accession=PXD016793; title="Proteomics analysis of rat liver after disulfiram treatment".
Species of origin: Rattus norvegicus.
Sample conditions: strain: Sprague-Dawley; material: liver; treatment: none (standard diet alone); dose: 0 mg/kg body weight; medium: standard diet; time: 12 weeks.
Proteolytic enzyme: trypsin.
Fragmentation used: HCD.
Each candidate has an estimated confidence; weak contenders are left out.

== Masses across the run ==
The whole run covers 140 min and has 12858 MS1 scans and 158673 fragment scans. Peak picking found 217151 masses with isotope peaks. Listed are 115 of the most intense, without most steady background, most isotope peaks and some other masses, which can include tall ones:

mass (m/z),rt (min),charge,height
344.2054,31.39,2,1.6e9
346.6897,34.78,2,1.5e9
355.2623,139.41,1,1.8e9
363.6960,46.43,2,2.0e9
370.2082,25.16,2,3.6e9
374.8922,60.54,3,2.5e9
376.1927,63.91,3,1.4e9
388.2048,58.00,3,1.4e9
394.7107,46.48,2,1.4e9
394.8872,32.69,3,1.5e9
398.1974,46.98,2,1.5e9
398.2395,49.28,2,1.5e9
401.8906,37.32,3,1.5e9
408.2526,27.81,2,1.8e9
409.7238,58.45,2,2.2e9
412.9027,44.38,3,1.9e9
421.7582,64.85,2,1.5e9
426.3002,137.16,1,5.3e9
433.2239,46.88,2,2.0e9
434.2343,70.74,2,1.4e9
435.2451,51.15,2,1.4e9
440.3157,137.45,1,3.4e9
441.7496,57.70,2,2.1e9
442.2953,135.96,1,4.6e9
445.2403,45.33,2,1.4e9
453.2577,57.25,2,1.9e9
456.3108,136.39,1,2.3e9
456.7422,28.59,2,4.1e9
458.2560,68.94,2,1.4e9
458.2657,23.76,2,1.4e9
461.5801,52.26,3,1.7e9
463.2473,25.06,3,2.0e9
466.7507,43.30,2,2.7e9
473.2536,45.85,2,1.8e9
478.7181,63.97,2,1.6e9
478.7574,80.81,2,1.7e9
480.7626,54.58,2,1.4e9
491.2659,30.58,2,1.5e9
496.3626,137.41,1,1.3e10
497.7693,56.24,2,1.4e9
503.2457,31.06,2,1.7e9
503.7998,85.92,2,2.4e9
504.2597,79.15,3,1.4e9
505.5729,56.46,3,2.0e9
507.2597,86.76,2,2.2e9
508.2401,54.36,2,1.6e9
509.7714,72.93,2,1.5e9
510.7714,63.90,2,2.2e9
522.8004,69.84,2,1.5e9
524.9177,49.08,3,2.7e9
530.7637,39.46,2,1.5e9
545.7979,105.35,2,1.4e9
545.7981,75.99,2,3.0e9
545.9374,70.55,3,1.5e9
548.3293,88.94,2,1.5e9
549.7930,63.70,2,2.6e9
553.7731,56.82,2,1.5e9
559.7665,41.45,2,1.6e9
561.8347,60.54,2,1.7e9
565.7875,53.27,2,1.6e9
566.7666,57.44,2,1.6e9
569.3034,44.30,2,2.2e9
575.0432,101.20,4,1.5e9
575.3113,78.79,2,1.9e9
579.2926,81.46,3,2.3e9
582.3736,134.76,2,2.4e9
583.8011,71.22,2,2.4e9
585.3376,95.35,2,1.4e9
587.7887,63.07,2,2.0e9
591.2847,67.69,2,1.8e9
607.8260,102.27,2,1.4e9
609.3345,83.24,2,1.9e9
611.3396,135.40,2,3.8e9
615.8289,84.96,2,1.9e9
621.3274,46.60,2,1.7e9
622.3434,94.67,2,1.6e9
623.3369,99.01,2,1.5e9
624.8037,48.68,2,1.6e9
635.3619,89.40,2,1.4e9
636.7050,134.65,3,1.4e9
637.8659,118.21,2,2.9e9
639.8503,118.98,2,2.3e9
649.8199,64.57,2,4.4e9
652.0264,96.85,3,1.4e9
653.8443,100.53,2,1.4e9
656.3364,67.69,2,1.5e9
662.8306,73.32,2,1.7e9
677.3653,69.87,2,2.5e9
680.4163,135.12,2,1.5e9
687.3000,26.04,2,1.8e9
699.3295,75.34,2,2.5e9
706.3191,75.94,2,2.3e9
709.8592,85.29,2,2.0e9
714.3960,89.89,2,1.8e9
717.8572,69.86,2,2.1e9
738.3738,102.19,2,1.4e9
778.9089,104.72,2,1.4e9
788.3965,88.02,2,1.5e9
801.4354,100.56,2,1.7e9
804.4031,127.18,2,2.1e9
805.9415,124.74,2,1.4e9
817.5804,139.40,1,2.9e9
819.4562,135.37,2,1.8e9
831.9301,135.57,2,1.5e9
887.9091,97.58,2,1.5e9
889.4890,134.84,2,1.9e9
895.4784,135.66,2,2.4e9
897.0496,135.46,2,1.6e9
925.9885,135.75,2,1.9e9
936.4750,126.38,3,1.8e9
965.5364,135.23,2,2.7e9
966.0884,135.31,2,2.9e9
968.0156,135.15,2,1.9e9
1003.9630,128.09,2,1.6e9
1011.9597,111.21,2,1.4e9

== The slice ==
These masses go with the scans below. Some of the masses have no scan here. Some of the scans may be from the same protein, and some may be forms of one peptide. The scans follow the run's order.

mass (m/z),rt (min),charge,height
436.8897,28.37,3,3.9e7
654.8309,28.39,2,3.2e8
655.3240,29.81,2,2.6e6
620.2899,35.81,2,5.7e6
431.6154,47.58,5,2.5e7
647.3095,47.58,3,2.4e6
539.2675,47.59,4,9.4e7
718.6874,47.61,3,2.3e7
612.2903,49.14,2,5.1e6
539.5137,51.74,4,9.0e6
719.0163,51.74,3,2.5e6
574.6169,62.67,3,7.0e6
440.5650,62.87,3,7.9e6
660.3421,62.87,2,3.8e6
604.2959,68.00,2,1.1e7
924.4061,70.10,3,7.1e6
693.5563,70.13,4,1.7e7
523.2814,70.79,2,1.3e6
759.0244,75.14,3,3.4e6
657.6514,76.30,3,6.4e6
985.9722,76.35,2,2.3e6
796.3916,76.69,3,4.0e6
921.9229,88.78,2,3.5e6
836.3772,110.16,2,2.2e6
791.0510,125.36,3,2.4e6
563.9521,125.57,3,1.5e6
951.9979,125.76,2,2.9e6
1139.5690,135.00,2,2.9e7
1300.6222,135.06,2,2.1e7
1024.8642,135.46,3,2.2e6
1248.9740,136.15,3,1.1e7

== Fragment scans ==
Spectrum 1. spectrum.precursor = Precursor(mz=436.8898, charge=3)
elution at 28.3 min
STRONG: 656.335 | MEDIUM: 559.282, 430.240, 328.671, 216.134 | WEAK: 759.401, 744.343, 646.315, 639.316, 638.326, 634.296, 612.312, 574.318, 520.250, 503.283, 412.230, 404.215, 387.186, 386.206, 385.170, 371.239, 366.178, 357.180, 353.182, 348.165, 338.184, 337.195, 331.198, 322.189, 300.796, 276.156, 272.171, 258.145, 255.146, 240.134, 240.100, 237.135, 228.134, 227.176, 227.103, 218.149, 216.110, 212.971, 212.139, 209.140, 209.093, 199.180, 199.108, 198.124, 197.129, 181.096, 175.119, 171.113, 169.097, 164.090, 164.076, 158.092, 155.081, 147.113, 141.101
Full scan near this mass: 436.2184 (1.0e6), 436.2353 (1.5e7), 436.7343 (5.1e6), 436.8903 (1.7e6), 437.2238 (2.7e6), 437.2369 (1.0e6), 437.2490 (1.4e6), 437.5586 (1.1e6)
Ranking:
- HVEPGNTAVQEK (confidence 90%)
Matched peaks:
147.113: y1
276.156: y2
404.215: y3
503.283: y4
574.318: y5
338.184: y6(2+)
237.135: b2
366.178: b3
520.250: b5
634.296: b6
258.145: y2-18
386.206: y3-18
387.186: y3-17
348.165: b3-18
209.140: a2

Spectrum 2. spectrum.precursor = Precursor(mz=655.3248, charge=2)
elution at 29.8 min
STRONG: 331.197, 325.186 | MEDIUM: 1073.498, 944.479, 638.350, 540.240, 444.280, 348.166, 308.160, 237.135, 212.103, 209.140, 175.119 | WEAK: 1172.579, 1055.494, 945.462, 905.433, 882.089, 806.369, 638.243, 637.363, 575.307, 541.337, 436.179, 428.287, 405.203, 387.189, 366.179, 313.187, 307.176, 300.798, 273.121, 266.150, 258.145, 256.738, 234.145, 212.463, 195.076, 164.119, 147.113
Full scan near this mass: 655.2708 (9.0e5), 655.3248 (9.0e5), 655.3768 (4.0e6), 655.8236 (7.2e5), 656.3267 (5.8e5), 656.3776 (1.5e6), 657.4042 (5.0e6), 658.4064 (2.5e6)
Relative to scan 1, this peptide measures about 0.99 Da heavier. Recurring here: scan 1's b2, b3 and y1. Shifted by that mass: scan 1's y3 to 405.203, y5 to 575.307.
Ranking:
- HVEPGNTAVQ(+0.98)EK (confidence 98%)
Matched peaks:
147.113: y1
405.203: y3
575.307: y5
944.479: y9
1073.498: y10
1172.579: y11
237.135: b2
366.179: b3
806.369: b8
905.433: b9
258.145: y2-18
387.189: y3-18
1055.494: y10-18
348.166: b3-18
209.140: a2
273.121: internal-GNT

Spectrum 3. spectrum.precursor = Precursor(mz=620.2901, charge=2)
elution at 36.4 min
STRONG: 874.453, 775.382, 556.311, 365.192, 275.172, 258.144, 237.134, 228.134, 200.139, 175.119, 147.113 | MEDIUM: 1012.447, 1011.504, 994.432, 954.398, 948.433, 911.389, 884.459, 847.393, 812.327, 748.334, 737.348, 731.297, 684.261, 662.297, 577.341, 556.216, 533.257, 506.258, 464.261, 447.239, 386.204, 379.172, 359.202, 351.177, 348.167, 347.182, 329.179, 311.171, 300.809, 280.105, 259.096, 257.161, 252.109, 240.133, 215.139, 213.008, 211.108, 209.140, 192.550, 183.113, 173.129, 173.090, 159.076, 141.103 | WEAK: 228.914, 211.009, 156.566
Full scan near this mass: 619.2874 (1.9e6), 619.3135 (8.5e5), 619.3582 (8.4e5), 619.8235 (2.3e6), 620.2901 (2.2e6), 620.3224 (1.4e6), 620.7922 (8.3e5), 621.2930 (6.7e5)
Ranking:
- NLTVQQDM(+15.99)M(+15.99)K (confidence 99%)
Matched peaks:
147.113: y1
556.216: y4
684.261: y5
812.327: y6
911.389: y7
1012.447: y8
228.134: b2
329.179: b3
556.311: b5
748.334: y6-64
847.393: y7-64
994.432: y8-18
211.108: b2-17
311.171: b3-18
200.139: a2
Looks chimeric with: LNHVLEEEQK (2+, m/z 619.82): y2 275.172, b3 365.192, b4 464.261, y4 533.257, b5 577.341, y5 662.297, y6 775.382, y7 874.453, y8 1011.504

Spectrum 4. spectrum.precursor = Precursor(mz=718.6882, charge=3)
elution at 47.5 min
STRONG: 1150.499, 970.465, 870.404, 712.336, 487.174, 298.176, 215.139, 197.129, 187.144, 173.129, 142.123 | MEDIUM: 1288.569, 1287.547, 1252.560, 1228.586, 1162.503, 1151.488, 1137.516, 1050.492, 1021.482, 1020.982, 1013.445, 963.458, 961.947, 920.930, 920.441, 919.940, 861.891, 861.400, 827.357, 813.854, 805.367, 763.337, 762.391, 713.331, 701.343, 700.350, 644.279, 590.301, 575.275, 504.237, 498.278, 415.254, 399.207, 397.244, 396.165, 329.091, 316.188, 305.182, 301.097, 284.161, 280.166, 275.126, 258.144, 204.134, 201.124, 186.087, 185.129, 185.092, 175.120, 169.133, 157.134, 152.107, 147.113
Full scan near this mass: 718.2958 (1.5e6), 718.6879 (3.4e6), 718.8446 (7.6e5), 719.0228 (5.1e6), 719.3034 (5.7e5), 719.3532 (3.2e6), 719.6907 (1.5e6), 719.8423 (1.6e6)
Ranking:
- LTTVLTTHHHWDHAGGNEK (confidence 99%)
Matched peaks:
147.113: y1
504.237: y5
575.275: y6
712.336: y7
827.357: y8
1013.445: y9
1150.499: y10
1287.547: y11
644.279: y11(2+)
763.337: y13(2+)
813.854: y14(2+)
870.404: y15(2+)
919.940: y16(2+)
970.465: y17(2+)
1020.982: y18(2+)
215.139: b2
316.188: b3
415.254: b4
258.144: y2-18
861.400: y15-18(2+)
861.891: y15-17(2+)
961.947: y17-17(2+)
197.129: b2-18
298.176: b3-18
397.244: b4-18
187.144: a2
173.129: internal-TV-28
186.087: internal-AGG
201.124: internal-TV
275.126: internal-HH
920.441: y16(2+)+i
1021.482: y18(2+)+i

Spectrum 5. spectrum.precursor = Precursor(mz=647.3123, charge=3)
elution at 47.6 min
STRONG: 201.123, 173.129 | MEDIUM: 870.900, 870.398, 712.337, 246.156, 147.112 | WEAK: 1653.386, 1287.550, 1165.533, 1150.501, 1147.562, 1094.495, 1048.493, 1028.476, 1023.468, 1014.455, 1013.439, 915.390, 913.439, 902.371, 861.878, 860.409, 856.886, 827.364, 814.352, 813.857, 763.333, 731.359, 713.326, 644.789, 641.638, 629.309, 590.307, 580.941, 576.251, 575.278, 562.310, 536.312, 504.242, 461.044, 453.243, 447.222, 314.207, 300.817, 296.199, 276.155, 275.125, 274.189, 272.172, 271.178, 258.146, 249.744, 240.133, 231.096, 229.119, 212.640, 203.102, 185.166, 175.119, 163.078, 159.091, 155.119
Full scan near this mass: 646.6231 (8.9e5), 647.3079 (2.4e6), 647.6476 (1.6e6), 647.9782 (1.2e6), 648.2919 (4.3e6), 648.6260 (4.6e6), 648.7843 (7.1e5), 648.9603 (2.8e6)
Against scan 4, the neutral mass is about 214.13 Da lighter. The two peak together, so the shorter may have broken off the longer in the ion source. Recurring here: scan 4's y7, y8, y9, y10, y11, y13(2+), y14(2+) and y15(2+). Shifted by that mass: scan 4's b4 to 201.123 (b2 here).
Ranking:
- TVLTTHHHWDHAGGNEK (confidence 99%)
Matched peaks:
147.112: y1
276.155: y2
447.222: y4
504.242: y5
575.278: y6
712.337: y7
827.364: y8
1013.439: y9
1150.501: y10
1287.550: y11
763.333: y13(2+)
813.857: y14(2+)
870.398: y15(2+)
201.123: b2
314.207: b3
258.146: y2-18
296.199: b3-18
173.129: a2
641.638: precursor-17(3+)
203.102: internal-TT
275.125: internal-HH
453.243: internal-LTTH
159.091: imm. W
814.352: y14(2+)+i
870.900: y15(2+)+i

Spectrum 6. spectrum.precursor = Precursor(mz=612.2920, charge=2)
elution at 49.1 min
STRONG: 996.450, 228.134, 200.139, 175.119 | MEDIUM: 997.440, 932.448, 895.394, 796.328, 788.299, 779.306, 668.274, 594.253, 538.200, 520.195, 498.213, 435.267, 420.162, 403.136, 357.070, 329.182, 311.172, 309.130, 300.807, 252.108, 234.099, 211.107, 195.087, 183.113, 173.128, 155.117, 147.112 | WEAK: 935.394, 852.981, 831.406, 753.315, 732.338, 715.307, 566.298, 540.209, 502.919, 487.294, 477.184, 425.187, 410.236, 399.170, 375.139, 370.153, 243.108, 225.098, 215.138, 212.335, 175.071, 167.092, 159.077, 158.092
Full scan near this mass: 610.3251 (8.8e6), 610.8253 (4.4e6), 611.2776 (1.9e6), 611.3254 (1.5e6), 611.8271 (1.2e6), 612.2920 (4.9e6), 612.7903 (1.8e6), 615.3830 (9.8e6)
Ranking:
- NLTVQQDM(+15.99)MK (confidence 50%)
- NLTVQQDMM(+15.99)K (confidence 50%)
The doubt is over which residue is modified.
Matched peaks, taking the likeliest candidate:
147.112: y1
425.187: y3
540.209: y4
668.274: y5
796.328: y6
895.394: y7
996.450: y8
228.134: b2
329.182: b3
779.306: y6-17
932.448: y8-64
211.107: b2-17
311.172: b3-18
410.236: b4-18
200.139: a2

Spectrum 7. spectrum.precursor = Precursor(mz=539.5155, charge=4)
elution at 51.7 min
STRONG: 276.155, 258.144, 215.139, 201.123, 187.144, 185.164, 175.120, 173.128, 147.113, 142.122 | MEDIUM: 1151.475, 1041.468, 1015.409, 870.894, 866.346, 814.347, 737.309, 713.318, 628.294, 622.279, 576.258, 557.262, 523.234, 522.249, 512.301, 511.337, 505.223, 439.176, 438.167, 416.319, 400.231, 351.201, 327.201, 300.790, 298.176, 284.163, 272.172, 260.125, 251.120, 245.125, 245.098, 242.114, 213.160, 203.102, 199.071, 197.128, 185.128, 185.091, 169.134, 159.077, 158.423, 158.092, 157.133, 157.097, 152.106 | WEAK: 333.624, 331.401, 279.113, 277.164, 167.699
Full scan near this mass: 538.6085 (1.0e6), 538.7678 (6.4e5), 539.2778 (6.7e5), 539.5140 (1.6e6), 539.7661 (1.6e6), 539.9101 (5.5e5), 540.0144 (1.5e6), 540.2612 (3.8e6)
Against scan 4, this peptide measures about 0.99 Da heavier. Shared peaks include that scan's b2 and y1. Moved by the same mass, divided by the ion's charge: that scan's y5 to 505.223, y6 to 576.258, y7 to 713.318, y10 to 1151.475, y14(2+) to 814.347.
Ranking:
- LTTVLTTHHHWDHAGGN(+0.98)EK (confidence 98%)
Matched peaks:
147.113: y1
276.155: y2
505.223: y5
576.258: y6
713.318: y7
1151.475: y10
814.347: y14(2+)
870.894: y15(2+)
215.139: b2
258.144: y2-18
197.128: b2-18
298.176: b3-18
187.144: a2

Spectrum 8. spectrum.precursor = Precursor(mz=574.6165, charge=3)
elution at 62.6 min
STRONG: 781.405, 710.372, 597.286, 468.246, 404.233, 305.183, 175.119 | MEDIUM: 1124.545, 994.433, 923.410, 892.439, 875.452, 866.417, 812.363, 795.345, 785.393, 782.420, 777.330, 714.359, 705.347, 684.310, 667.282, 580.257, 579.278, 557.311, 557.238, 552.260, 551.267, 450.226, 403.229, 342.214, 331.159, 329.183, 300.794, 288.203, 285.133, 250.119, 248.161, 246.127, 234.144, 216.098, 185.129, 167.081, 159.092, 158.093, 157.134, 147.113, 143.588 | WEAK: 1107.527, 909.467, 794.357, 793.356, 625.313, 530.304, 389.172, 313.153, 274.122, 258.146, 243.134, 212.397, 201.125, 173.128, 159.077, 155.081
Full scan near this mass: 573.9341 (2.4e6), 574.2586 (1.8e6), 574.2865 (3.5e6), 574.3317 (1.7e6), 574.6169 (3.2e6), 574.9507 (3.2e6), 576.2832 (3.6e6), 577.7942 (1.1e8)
Ranking:
- KGC(+57.02)PVTAAASDLTSESK (confidence 90%)
Matched peaks:
147.113: y1
234.144: y2
450.226: y4
551.267: y5
866.417: y8
714.359: b7
785.393: b8
625.313: b6-18

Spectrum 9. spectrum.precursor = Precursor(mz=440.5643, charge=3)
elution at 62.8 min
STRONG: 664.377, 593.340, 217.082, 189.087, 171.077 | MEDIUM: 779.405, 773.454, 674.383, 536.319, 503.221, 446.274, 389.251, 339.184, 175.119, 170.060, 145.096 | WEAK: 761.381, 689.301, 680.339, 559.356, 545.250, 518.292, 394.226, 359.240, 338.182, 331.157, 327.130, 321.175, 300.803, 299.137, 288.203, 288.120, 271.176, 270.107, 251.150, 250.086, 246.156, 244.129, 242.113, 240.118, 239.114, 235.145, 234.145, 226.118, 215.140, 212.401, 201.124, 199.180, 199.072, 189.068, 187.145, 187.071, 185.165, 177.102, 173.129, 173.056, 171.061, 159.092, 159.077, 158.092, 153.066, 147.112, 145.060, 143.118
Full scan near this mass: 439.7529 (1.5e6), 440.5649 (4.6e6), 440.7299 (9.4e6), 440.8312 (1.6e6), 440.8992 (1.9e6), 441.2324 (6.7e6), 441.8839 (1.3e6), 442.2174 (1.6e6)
Ranking:
- TDSDKVDLSIAR (confidence 99%)
Matched peaks:
175.119: y1
246.156: y2
359.240: y3
446.274: y4
559.356: y5
674.383: y6
773.454: y7
217.082: b2
158.092: y1-17
271.176: y5-18(2+)
199.072: b2-18
189.087: a2

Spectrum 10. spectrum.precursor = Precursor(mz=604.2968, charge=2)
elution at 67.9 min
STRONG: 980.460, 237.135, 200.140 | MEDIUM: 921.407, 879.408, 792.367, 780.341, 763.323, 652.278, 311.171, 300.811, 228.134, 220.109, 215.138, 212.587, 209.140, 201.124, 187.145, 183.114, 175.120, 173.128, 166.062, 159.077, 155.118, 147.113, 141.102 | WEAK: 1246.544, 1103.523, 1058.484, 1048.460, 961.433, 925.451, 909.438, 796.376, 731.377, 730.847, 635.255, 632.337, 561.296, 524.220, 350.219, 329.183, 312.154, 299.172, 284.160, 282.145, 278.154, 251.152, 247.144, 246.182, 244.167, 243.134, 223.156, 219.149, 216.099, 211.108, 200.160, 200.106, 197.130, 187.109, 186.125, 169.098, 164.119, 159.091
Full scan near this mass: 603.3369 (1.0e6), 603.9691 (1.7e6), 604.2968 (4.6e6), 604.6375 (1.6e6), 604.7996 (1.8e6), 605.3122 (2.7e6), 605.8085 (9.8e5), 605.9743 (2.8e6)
Relative to scan 3, the neutral mass is about 31.99 Da lighter. Recurring here: scan 3's b2, b3 and y1. Moved by the same mass: that scan's y4 to 524.220, y5 to 652.278, y6 to 780.341, y7 to 879.408, y8 to 980.460.
Ranking:
- NLTVQQDMMK (confidence 99%)
Matched peaks:
147.113: y1
278.154: y2
524.220: y4
652.278: y5
780.341: y6
879.408: y7
980.460: y8
228.134: b2
329.183: b3
635.255: y5-17
763.323: y6-17
211.108: b2-17
311.171: b3-18
312.154: b3-17
200.140: a2

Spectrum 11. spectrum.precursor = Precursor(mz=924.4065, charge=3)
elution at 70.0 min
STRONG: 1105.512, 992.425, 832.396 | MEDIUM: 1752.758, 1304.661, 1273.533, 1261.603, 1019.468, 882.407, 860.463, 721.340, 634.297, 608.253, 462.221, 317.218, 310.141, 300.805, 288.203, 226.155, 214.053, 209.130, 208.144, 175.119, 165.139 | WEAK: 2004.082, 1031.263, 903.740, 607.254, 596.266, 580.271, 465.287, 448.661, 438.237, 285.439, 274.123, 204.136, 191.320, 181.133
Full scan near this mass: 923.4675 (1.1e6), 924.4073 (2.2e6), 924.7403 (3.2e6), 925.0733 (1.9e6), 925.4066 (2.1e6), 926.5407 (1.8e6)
Ranking:
- KPPDAGGC(+57.02)VHGDGDM(+15.99)GVLC(+57.02)PTGC(+57.02)ELR (confidence 99%)
Matched peaks:
175.119: y1
288.203: y2
209.130: y3(2+)
634.297: y5
832.396: y7
992.425: y8
1105.512: y9
1261.603: y11
1752.758: y16
1273.533: y24(2+)
226.155: b2
438.237: b4
882.407: b9
1019.468: b10
596.266: b12(2+)
208.144: b2-18
274.123: internal-LC(+57.02)
310.141: internal-PPD

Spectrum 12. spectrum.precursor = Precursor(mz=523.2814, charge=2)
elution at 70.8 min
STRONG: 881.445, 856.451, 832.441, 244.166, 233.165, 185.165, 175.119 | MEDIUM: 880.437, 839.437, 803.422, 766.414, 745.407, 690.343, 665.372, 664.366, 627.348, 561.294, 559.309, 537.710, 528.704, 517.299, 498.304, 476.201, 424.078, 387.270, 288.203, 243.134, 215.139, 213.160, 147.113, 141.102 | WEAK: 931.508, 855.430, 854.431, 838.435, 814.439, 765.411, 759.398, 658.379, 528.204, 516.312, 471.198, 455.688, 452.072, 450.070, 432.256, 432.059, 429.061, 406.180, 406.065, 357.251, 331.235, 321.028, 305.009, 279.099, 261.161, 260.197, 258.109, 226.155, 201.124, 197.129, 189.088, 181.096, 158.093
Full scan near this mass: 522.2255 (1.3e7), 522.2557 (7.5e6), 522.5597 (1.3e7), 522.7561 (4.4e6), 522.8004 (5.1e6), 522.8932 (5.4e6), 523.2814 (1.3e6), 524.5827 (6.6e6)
Ranking:
- ELLEESGLR (confidence 90%)
Matched peaks:
175.119: y1
288.203: y2
432.256: y4
561.294: y5
690.343: y6
803.422: y7
243.134: b2
158.093: y1-17
215.139: a2

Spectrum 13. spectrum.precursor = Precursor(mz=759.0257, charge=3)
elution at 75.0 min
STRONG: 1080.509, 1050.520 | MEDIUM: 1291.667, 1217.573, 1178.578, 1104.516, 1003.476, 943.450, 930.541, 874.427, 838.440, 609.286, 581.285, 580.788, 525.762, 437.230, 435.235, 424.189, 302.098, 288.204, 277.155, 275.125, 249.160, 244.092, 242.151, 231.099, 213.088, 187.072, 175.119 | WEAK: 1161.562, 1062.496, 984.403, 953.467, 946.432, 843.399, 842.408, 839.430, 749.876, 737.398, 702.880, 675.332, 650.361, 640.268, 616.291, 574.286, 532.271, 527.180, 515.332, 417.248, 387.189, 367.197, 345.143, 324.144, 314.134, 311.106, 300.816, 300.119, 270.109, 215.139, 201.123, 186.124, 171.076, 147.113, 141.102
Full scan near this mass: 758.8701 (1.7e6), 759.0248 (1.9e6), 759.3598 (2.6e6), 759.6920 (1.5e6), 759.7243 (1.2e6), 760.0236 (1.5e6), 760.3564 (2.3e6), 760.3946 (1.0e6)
Ranking:
- GGETSEM(+15.99)YLIQPDTSSKPYR (confidence 99%)
Matched peaks:
175.119: y1
435.235: y3
650.361: y5
737.398: y6
838.440: y7
953.467: y8
1050.520: y9
525.762: y9(2+)
1178.578: y10
1291.667: y11
702.880: y12(2+)
244.092: b3
345.143: b4
984.403: b9
1161.562: y10-17
580.788: y10-18(2+)
581.285: y10-17(2+)
314.134: internal-PDT
424.189: internal-M(+15.99)YL
527.180: internal-SEM(+15.99)Y
616.291: internal-PDTSSK

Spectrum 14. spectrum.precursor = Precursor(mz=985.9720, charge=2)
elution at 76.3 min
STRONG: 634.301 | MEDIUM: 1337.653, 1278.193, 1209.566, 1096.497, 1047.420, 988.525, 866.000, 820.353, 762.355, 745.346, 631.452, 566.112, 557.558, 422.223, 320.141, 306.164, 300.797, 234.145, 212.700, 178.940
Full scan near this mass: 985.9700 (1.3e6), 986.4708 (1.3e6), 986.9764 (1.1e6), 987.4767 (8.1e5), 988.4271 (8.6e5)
Ranking:
- KGGETSEMYLIQPDTSSK (confidence 90%)
Matched peaks:
234.145: y2
422.223: y4
634.301: y6
762.355: y7
988.525: y9
820.353: b8
1096.497: b10
1209.566: b11
1337.653: b12
745.346: y7-17

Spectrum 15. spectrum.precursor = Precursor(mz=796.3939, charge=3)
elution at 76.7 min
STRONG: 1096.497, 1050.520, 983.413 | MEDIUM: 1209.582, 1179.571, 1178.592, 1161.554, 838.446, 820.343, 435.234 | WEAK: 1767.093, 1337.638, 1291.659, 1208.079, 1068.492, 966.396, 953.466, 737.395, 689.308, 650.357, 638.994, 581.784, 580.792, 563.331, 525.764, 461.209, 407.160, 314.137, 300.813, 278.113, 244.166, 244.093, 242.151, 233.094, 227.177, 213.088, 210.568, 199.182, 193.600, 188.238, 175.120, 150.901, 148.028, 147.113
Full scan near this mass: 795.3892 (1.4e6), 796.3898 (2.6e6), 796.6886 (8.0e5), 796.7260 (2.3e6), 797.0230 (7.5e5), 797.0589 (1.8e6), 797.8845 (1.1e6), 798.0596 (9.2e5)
Compared with scan 14, this peptide measures about 416.23 Da heavier. The peaks in common include scan 14's b8, b10, b11 and b12. Moved by the same mass: that scan's y4 to 838.446 (y7 here), y6 to 1050.520 (y9 here), y7 to 1178.592 (y10 here).
Ranking:
- KGGETSEMYLIQPDTSSKPYR (confidence 99%)
Matched peaks:
175.120: y1
435.234: y3
563.331: y4
650.357: y5
737.395: y6
838.446: y7
953.466: y8
1050.520: y9
525.764: y9(2+)
1178.592: y10
1291.659: y11
689.308: b7
820.343: b8
983.413: b9
1096.497: b10
1209.582: b11
1337.638: b12
1161.554: y10-17
580.792: y10-18(2+)
966.396: b9-17
199.182: internal-LI-28
213.088: internal-PD
227.177: internal-LI
242.151: internal-IQ
244.093: internal-GGE
314.137: internal-PDT

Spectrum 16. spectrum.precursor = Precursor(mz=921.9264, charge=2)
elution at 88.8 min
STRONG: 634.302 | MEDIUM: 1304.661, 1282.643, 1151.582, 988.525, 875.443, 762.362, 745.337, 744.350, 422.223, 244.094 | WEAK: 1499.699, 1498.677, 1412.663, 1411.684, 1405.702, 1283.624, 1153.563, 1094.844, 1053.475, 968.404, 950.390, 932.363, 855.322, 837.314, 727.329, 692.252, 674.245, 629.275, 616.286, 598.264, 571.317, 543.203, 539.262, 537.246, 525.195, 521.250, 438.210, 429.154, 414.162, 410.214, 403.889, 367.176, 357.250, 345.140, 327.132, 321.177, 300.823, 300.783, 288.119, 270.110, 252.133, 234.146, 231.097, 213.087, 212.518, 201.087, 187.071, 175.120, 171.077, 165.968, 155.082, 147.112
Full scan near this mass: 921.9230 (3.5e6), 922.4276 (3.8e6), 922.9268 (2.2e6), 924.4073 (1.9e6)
Against scan 14, the neutral mass is about 128.09 Da lighter. Recurring here: that scan's y2, y4, y6, y7 and y9. Shifted by that mass: scan 14's b8 to 692.252 (b7 here), b10 to 968.404 (b9 here).
Ranking:
- GGETSEMYLIQPDTSSK (confidence 99%)
Matched peaks:
147.112: y1
234.146: y2
321.177: y3
422.223: y4
537.246: y5
634.302: y6
762.362: y7
875.443: y8
988.525: y9
1151.582: y10
1282.643: y11
1411.684: y12
244.094: b3
345.140: b4
692.252: b7
855.322: b8
968.404: b9
616.286: y6-18
744.350: y7-18
745.337: y7-17
327.132: b4-18
414.162: b5-18
543.203: b6-18
674.245: b7-18
837.314: b8-18
950.390: b9-18
187.071: internal-GE
213.087: internal-PD
231.097: internal-ET
270.110: internal-GET-18
288.119: internal-GET

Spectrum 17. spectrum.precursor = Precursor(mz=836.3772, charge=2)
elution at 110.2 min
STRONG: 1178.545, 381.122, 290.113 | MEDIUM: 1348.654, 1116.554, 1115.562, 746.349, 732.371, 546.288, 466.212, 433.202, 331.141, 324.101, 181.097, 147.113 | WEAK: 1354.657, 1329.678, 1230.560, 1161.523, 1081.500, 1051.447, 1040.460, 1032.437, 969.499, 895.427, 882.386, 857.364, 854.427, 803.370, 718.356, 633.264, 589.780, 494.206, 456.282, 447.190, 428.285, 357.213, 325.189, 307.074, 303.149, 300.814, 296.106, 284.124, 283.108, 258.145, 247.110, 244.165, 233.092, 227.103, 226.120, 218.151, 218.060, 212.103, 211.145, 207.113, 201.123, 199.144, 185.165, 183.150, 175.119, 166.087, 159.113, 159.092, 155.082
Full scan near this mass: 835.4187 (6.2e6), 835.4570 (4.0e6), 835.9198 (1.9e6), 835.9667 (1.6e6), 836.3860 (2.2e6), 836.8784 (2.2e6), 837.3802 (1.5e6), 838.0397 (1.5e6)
Ranking:
- YC(+57.02)GLPGEYWLGNDK (confidence 99%)
Matched peaks:
147.113: y1
433.202: y4
546.288: y5
732.371: y6
895.427: y7
1081.500: y9
1178.545: y10
589.780: y10(2+)
1348.654: y12
324.101: b2
381.122: b3
494.206: b4
1161.523: y10-17
296.106: a2
466.212: a4
155.082: internal-PG
183.150: internal-LP-28
211.145: internal-LP
218.060: internal-C(+57.02)G
284.124: internal-PGE
325.189: internal-GLPG
331.141: internal-C(+57.02)GL
447.190: internal-PGEY
633.264: internal-PGEYW
746.349: internal-PGEYWL
159.092: imm. W

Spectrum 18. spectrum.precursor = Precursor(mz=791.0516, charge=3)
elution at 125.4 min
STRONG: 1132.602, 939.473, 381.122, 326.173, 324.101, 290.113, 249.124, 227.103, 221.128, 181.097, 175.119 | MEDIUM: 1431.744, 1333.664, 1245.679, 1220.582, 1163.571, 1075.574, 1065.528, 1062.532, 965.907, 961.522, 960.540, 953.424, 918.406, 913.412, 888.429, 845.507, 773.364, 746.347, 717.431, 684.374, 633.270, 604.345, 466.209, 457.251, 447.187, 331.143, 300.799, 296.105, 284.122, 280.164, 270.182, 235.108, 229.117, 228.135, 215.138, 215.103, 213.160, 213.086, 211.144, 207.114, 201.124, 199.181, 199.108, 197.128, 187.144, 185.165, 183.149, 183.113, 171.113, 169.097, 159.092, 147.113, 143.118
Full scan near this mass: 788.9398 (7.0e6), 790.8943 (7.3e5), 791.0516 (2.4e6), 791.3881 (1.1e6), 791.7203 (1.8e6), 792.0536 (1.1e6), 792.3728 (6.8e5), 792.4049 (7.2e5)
Compared with scan 17, the neutral mass is about 699.39 Da heavier. The peaks in common include scan 17's b2 and b3. Shifted by that mass, divided by the ion's charge: scan 17's y4 to 1132.602 (y10 here), y5 to 1245.679 (y11 here), y6 to 1431.744 (y12 here), y10(2+) to 939.473 (y16(2+) here).
Ranking:
- YC(+57.02)GLPGEYWLGN(+0.98)DKISQLTR (confidence 98%)
Matched peaks:
175.119: y1
604.345: y5
717.431: y6
845.507: y7
960.540: y8
1075.574: y9
1132.602: y10
1245.679: y11
1431.744: y12
939.473: y16(2+)
324.101: b2
381.122: b3
296.105: a2
284.122: internal-PGE
331.143: internal-C(+57.02)GL
447.187: internal-PGEY
633.270: internal-PGEYW
746.347: internal-PGEYWL
159.092: imm. W

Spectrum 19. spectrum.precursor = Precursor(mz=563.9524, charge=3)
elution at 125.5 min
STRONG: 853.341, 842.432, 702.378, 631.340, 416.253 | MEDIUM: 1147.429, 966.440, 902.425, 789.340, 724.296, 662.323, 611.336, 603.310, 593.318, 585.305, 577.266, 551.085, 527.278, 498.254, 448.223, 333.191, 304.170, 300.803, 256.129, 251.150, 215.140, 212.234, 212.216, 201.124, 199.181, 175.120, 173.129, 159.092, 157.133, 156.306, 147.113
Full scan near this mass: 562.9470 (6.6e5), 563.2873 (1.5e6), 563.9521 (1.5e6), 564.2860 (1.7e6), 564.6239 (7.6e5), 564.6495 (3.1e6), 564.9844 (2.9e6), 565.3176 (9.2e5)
Ranking:
- IGPTELLIEM(+15.99)EDWK (confidence 99%)
Matched peaks:
147.113: y1
333.191: y2
448.223: y3
577.266: y4
724.296: y5
853.341: y6
966.440: y7
498.254: b5
611.336: b6
789.340: y6-64
902.425: y7-64
593.318: b6-18
256.129: internal-GPT
159.092: imm. W

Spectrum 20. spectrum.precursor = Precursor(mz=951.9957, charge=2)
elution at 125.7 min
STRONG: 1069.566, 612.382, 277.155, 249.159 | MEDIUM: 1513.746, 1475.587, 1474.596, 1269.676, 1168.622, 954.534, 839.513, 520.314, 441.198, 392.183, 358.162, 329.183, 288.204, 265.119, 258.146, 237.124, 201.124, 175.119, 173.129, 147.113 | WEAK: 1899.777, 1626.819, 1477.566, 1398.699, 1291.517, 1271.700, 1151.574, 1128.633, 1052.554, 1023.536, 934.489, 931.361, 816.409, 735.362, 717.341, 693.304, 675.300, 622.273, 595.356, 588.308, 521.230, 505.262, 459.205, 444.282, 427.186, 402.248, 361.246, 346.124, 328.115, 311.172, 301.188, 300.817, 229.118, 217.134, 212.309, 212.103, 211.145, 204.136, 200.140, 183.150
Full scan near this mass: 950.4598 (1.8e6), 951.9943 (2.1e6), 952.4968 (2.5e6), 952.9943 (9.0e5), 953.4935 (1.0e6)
Ranking:
- LYIDETVN(+0.98)DNIPLNLR (confidence 99%)
Matched peaks:
175.119: y1
288.204: y2
402.248: y3
612.382: y5
839.513: y7
954.534: y8
1069.566: y9
1168.622: y10
1269.676: y11
1398.699: y12
1513.746: y13
1626.819: y14
277.155: b2
505.262: b4
735.362: b6
595.356: y5-17
1052.554: y9-17
717.341: b6-18
816.409: b7-18
249.159: a2
173.129: internal-TV-28
183.150: internal-IP-28
201.124: internal-TV
211.145: internal-IP
229.118: internal-ID
328.115: internal-DET-18
346.124: internal-DET
358.162: internal-IDE
392.183: internal-YID
459.205: internal-IDET

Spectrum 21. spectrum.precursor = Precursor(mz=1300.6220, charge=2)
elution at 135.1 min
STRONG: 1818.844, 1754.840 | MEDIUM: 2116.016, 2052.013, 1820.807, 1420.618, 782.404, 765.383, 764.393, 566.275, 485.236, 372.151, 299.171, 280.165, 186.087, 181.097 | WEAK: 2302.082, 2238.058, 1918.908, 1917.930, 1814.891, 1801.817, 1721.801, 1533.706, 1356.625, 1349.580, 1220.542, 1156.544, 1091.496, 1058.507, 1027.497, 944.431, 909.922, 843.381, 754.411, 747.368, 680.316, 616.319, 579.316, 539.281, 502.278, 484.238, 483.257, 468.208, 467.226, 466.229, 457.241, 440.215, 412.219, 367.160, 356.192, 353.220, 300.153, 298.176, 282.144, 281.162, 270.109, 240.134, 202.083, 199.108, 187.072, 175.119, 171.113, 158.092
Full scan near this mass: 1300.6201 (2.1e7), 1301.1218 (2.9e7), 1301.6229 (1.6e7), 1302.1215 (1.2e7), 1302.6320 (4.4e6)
Ranking:
- NAIGEPTVPSTLAEEFTYNPFM(+15.99)R (confidence 99%)
Matched peaks:
175.119: y1
566.275: y4
680.316: y5
843.381: y6
944.431: y7
1091.496: y8
1220.542: y9
1349.580: y10
1420.618: y11
1533.706: y12
1818.844: y15
909.922: y15(2+)
2116.016: y18
1058.507: y18(2+)
2302.082: y20
186.087: b2
299.171: b3
356.192: b4
485.236: b5
782.404: b8
502.278: y4-64
616.319: y5-64
1027.497: y8-64
1156.544: y9-64
1356.625: y11-64
1754.840: y15-64
1801.817: y15-17
2052.013: y18-64
2238.058: y20-64
281.162: b3-18
282.144: b3-17
467.226: b5-18
468.208: b5-17
764.393: b8-18
765.383: b8-17
158.092: a2
457.241: a5
754.411: a8
171.113: internal-IG
181.097: internal-PT-18
187.072: internal-GE
199.108: internal-PT
280.165: internal-PTV-18
298.176: internal-PTV
300.153: internal-IGE

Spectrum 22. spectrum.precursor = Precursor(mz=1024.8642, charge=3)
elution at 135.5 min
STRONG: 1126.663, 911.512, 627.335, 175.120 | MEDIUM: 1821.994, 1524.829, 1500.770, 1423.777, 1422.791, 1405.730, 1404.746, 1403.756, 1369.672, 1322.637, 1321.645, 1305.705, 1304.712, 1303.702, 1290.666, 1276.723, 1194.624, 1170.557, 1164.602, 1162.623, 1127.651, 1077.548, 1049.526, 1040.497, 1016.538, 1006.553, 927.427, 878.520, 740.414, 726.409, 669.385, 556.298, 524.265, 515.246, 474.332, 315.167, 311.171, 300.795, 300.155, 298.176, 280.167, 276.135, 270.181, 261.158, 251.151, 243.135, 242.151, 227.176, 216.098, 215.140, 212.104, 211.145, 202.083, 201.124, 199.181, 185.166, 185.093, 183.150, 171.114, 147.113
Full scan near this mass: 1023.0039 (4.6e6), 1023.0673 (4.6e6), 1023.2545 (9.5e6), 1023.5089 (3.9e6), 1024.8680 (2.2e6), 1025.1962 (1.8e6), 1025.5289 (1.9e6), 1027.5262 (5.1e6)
Ranking:
- NSIAELNSNINSVSETSSVTFQYLTLLK (confidence 90%)
Matched peaks:
147.113: y1
474.332: y4
878.520: y7
1126.663: y9
202.083: b2
315.167: b3
515.246: b5
1170.557: b11

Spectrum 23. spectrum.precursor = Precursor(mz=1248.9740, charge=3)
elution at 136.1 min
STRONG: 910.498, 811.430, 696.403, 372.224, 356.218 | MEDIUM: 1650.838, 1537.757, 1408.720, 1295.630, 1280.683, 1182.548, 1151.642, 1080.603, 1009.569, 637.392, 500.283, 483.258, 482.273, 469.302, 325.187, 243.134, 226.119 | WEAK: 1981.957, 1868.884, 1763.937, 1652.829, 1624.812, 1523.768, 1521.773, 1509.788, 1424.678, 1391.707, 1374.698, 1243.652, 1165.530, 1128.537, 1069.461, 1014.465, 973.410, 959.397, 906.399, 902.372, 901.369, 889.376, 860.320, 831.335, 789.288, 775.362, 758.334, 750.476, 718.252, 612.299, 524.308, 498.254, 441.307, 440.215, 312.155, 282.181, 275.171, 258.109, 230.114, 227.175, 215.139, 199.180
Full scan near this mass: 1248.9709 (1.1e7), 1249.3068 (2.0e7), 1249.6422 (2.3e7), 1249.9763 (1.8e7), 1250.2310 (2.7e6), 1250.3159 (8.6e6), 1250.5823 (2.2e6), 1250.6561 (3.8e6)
Ranking:
- IELLPALTDNYMYLIIDEDTQEAAVVDPVQPQK (confidence 99%)
Matched peaks:
275.171: y2
372.224: y3
500.283: y4
696.403: y6
811.430: y7
910.498: y8
1009.569: y9
1151.642: y11
1280.683: y12
1509.788: y14
1624.812: y15
1868.884: y17
1981.957: y18
243.134: b2
356.218: b3
469.302: b4
637.392: b6
750.476: b7
1243.652: b11
1374.698: b12
1537.757: b13
1650.838: b14
1763.937: b15
482.273: y4-18
483.258: y4-17
1391.707: y13-17
215.139: a2
441.307: a4
199.180: internal-LL-28
226.119: internal-QP
227.175: internal-LL
230.114: internal-TQ
258.109: internal-QE
282.181: internal-LPA
312.155: internal-VDP
325.187: internal-PVQ
440.215: internal-DPVQ
498.254: internal-PALTD
612.299: internal-PALTDN

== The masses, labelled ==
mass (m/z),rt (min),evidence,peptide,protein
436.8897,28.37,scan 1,HVEPGNTAVQEK,Hagh
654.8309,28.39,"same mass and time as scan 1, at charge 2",HVEPGNTAVQEK,Hagh
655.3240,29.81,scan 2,HVEPGNTAVQ(+0.98)EK,Hagh
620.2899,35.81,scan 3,NLTVQQDM(+15.99)M(+15.99)K,Hagh
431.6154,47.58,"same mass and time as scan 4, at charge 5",LTTVLTTHHHWDHAGGNEK,Hagh
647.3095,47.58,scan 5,TVLTTHHHWDHAGGNEK,Hagh
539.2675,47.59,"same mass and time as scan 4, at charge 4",LTTVLTTHHHWDHAGGNEK,Hagh
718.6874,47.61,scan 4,LTTVLTTHHHWDHAGGNEK,Hagh
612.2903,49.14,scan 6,NLTVQQDM(+15.99)MK (site uncertain),Hagh
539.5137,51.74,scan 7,LTTVLTTHHHWDHAGGN(+0.98)EK,Hagh
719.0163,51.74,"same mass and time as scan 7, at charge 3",LTTVLTTHHHWDHAGGN(+0.98)EK,Hagh
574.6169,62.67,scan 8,KGC(+57.02)PVTAAASDLTSESK,Hccs
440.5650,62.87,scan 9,TDSDKVDLSIAR,Fgb
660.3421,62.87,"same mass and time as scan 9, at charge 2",TDSDKVDLSIAR,Fgb
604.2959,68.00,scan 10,NLTVQQDMMK,Hagh
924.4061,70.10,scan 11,KPPDAGGC(+57.02)VHGDGDM(+15.99)GVLC(+57.02)PTGC(+57.02)ELR,Fgb
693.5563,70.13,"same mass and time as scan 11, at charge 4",KPPDAGGC(+57.02)VHGDGDM(+15.99)GVLC(+57.02)PTGC(+57.02)ELR,Fgb
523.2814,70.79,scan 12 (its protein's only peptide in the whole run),ELLEESGLR,Nudt1 (rests on one peptide)
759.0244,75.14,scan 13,GGETSEM(+15.99)YLIQPDTSSKPYR,Fgb
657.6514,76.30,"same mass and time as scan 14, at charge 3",KGGETSEMYLIQPDTSSK,Fgb
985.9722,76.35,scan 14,KGGETSEMYLIQPDTSSK,Fgb
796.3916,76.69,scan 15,KGGETSEMYLIQPDTSSKPYR,Fgb
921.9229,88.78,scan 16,GGETSEMYLIQPDTSSK,Fgb
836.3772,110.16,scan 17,YC(+57.02)GLPGEYWLGNDK,Fgb
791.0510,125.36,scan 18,YC(+57.02)GLPGEYWLGN(+0.98)DKISQLTR,Fgb
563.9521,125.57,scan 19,IGPTELLIEM(+15.99)EDWK,Fgb
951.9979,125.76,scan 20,LYIDETVN(+0.98)DNIPLNLR,Fgb
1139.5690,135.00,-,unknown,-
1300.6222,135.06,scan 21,NAIGEPTVPSTLAEEFTYNPFM(+15.99)R,Hagh
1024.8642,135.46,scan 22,NSIAELNSNINSVSETSSVTFQYLTLLK,Fgb
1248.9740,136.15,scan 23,IELLPALTDNYMYLIIDEDTQEAAVVDPVQPQK,Hagh

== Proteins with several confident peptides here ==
- Scans 1, 2, 3, 4, 5, 6, 7, 10, 21 and 23: 6 peptides of Hydroxyacylglutathione hydrolase, mitochondrial (Hagh, O35952). These scans cover residues 42-84, 96-114, 234-245 and 253-275 of its 309 residues.
- Scans 9, 11, 13, 14, 15, 16, 17, 18, 19, 20 and 22: 11 peptides of Fibrinogen beta chain (Fgb, P14480). These scans cover residues 21-32, 76-101, 113-140, 169-184, 235-255 and 303-336 of its 479 residues.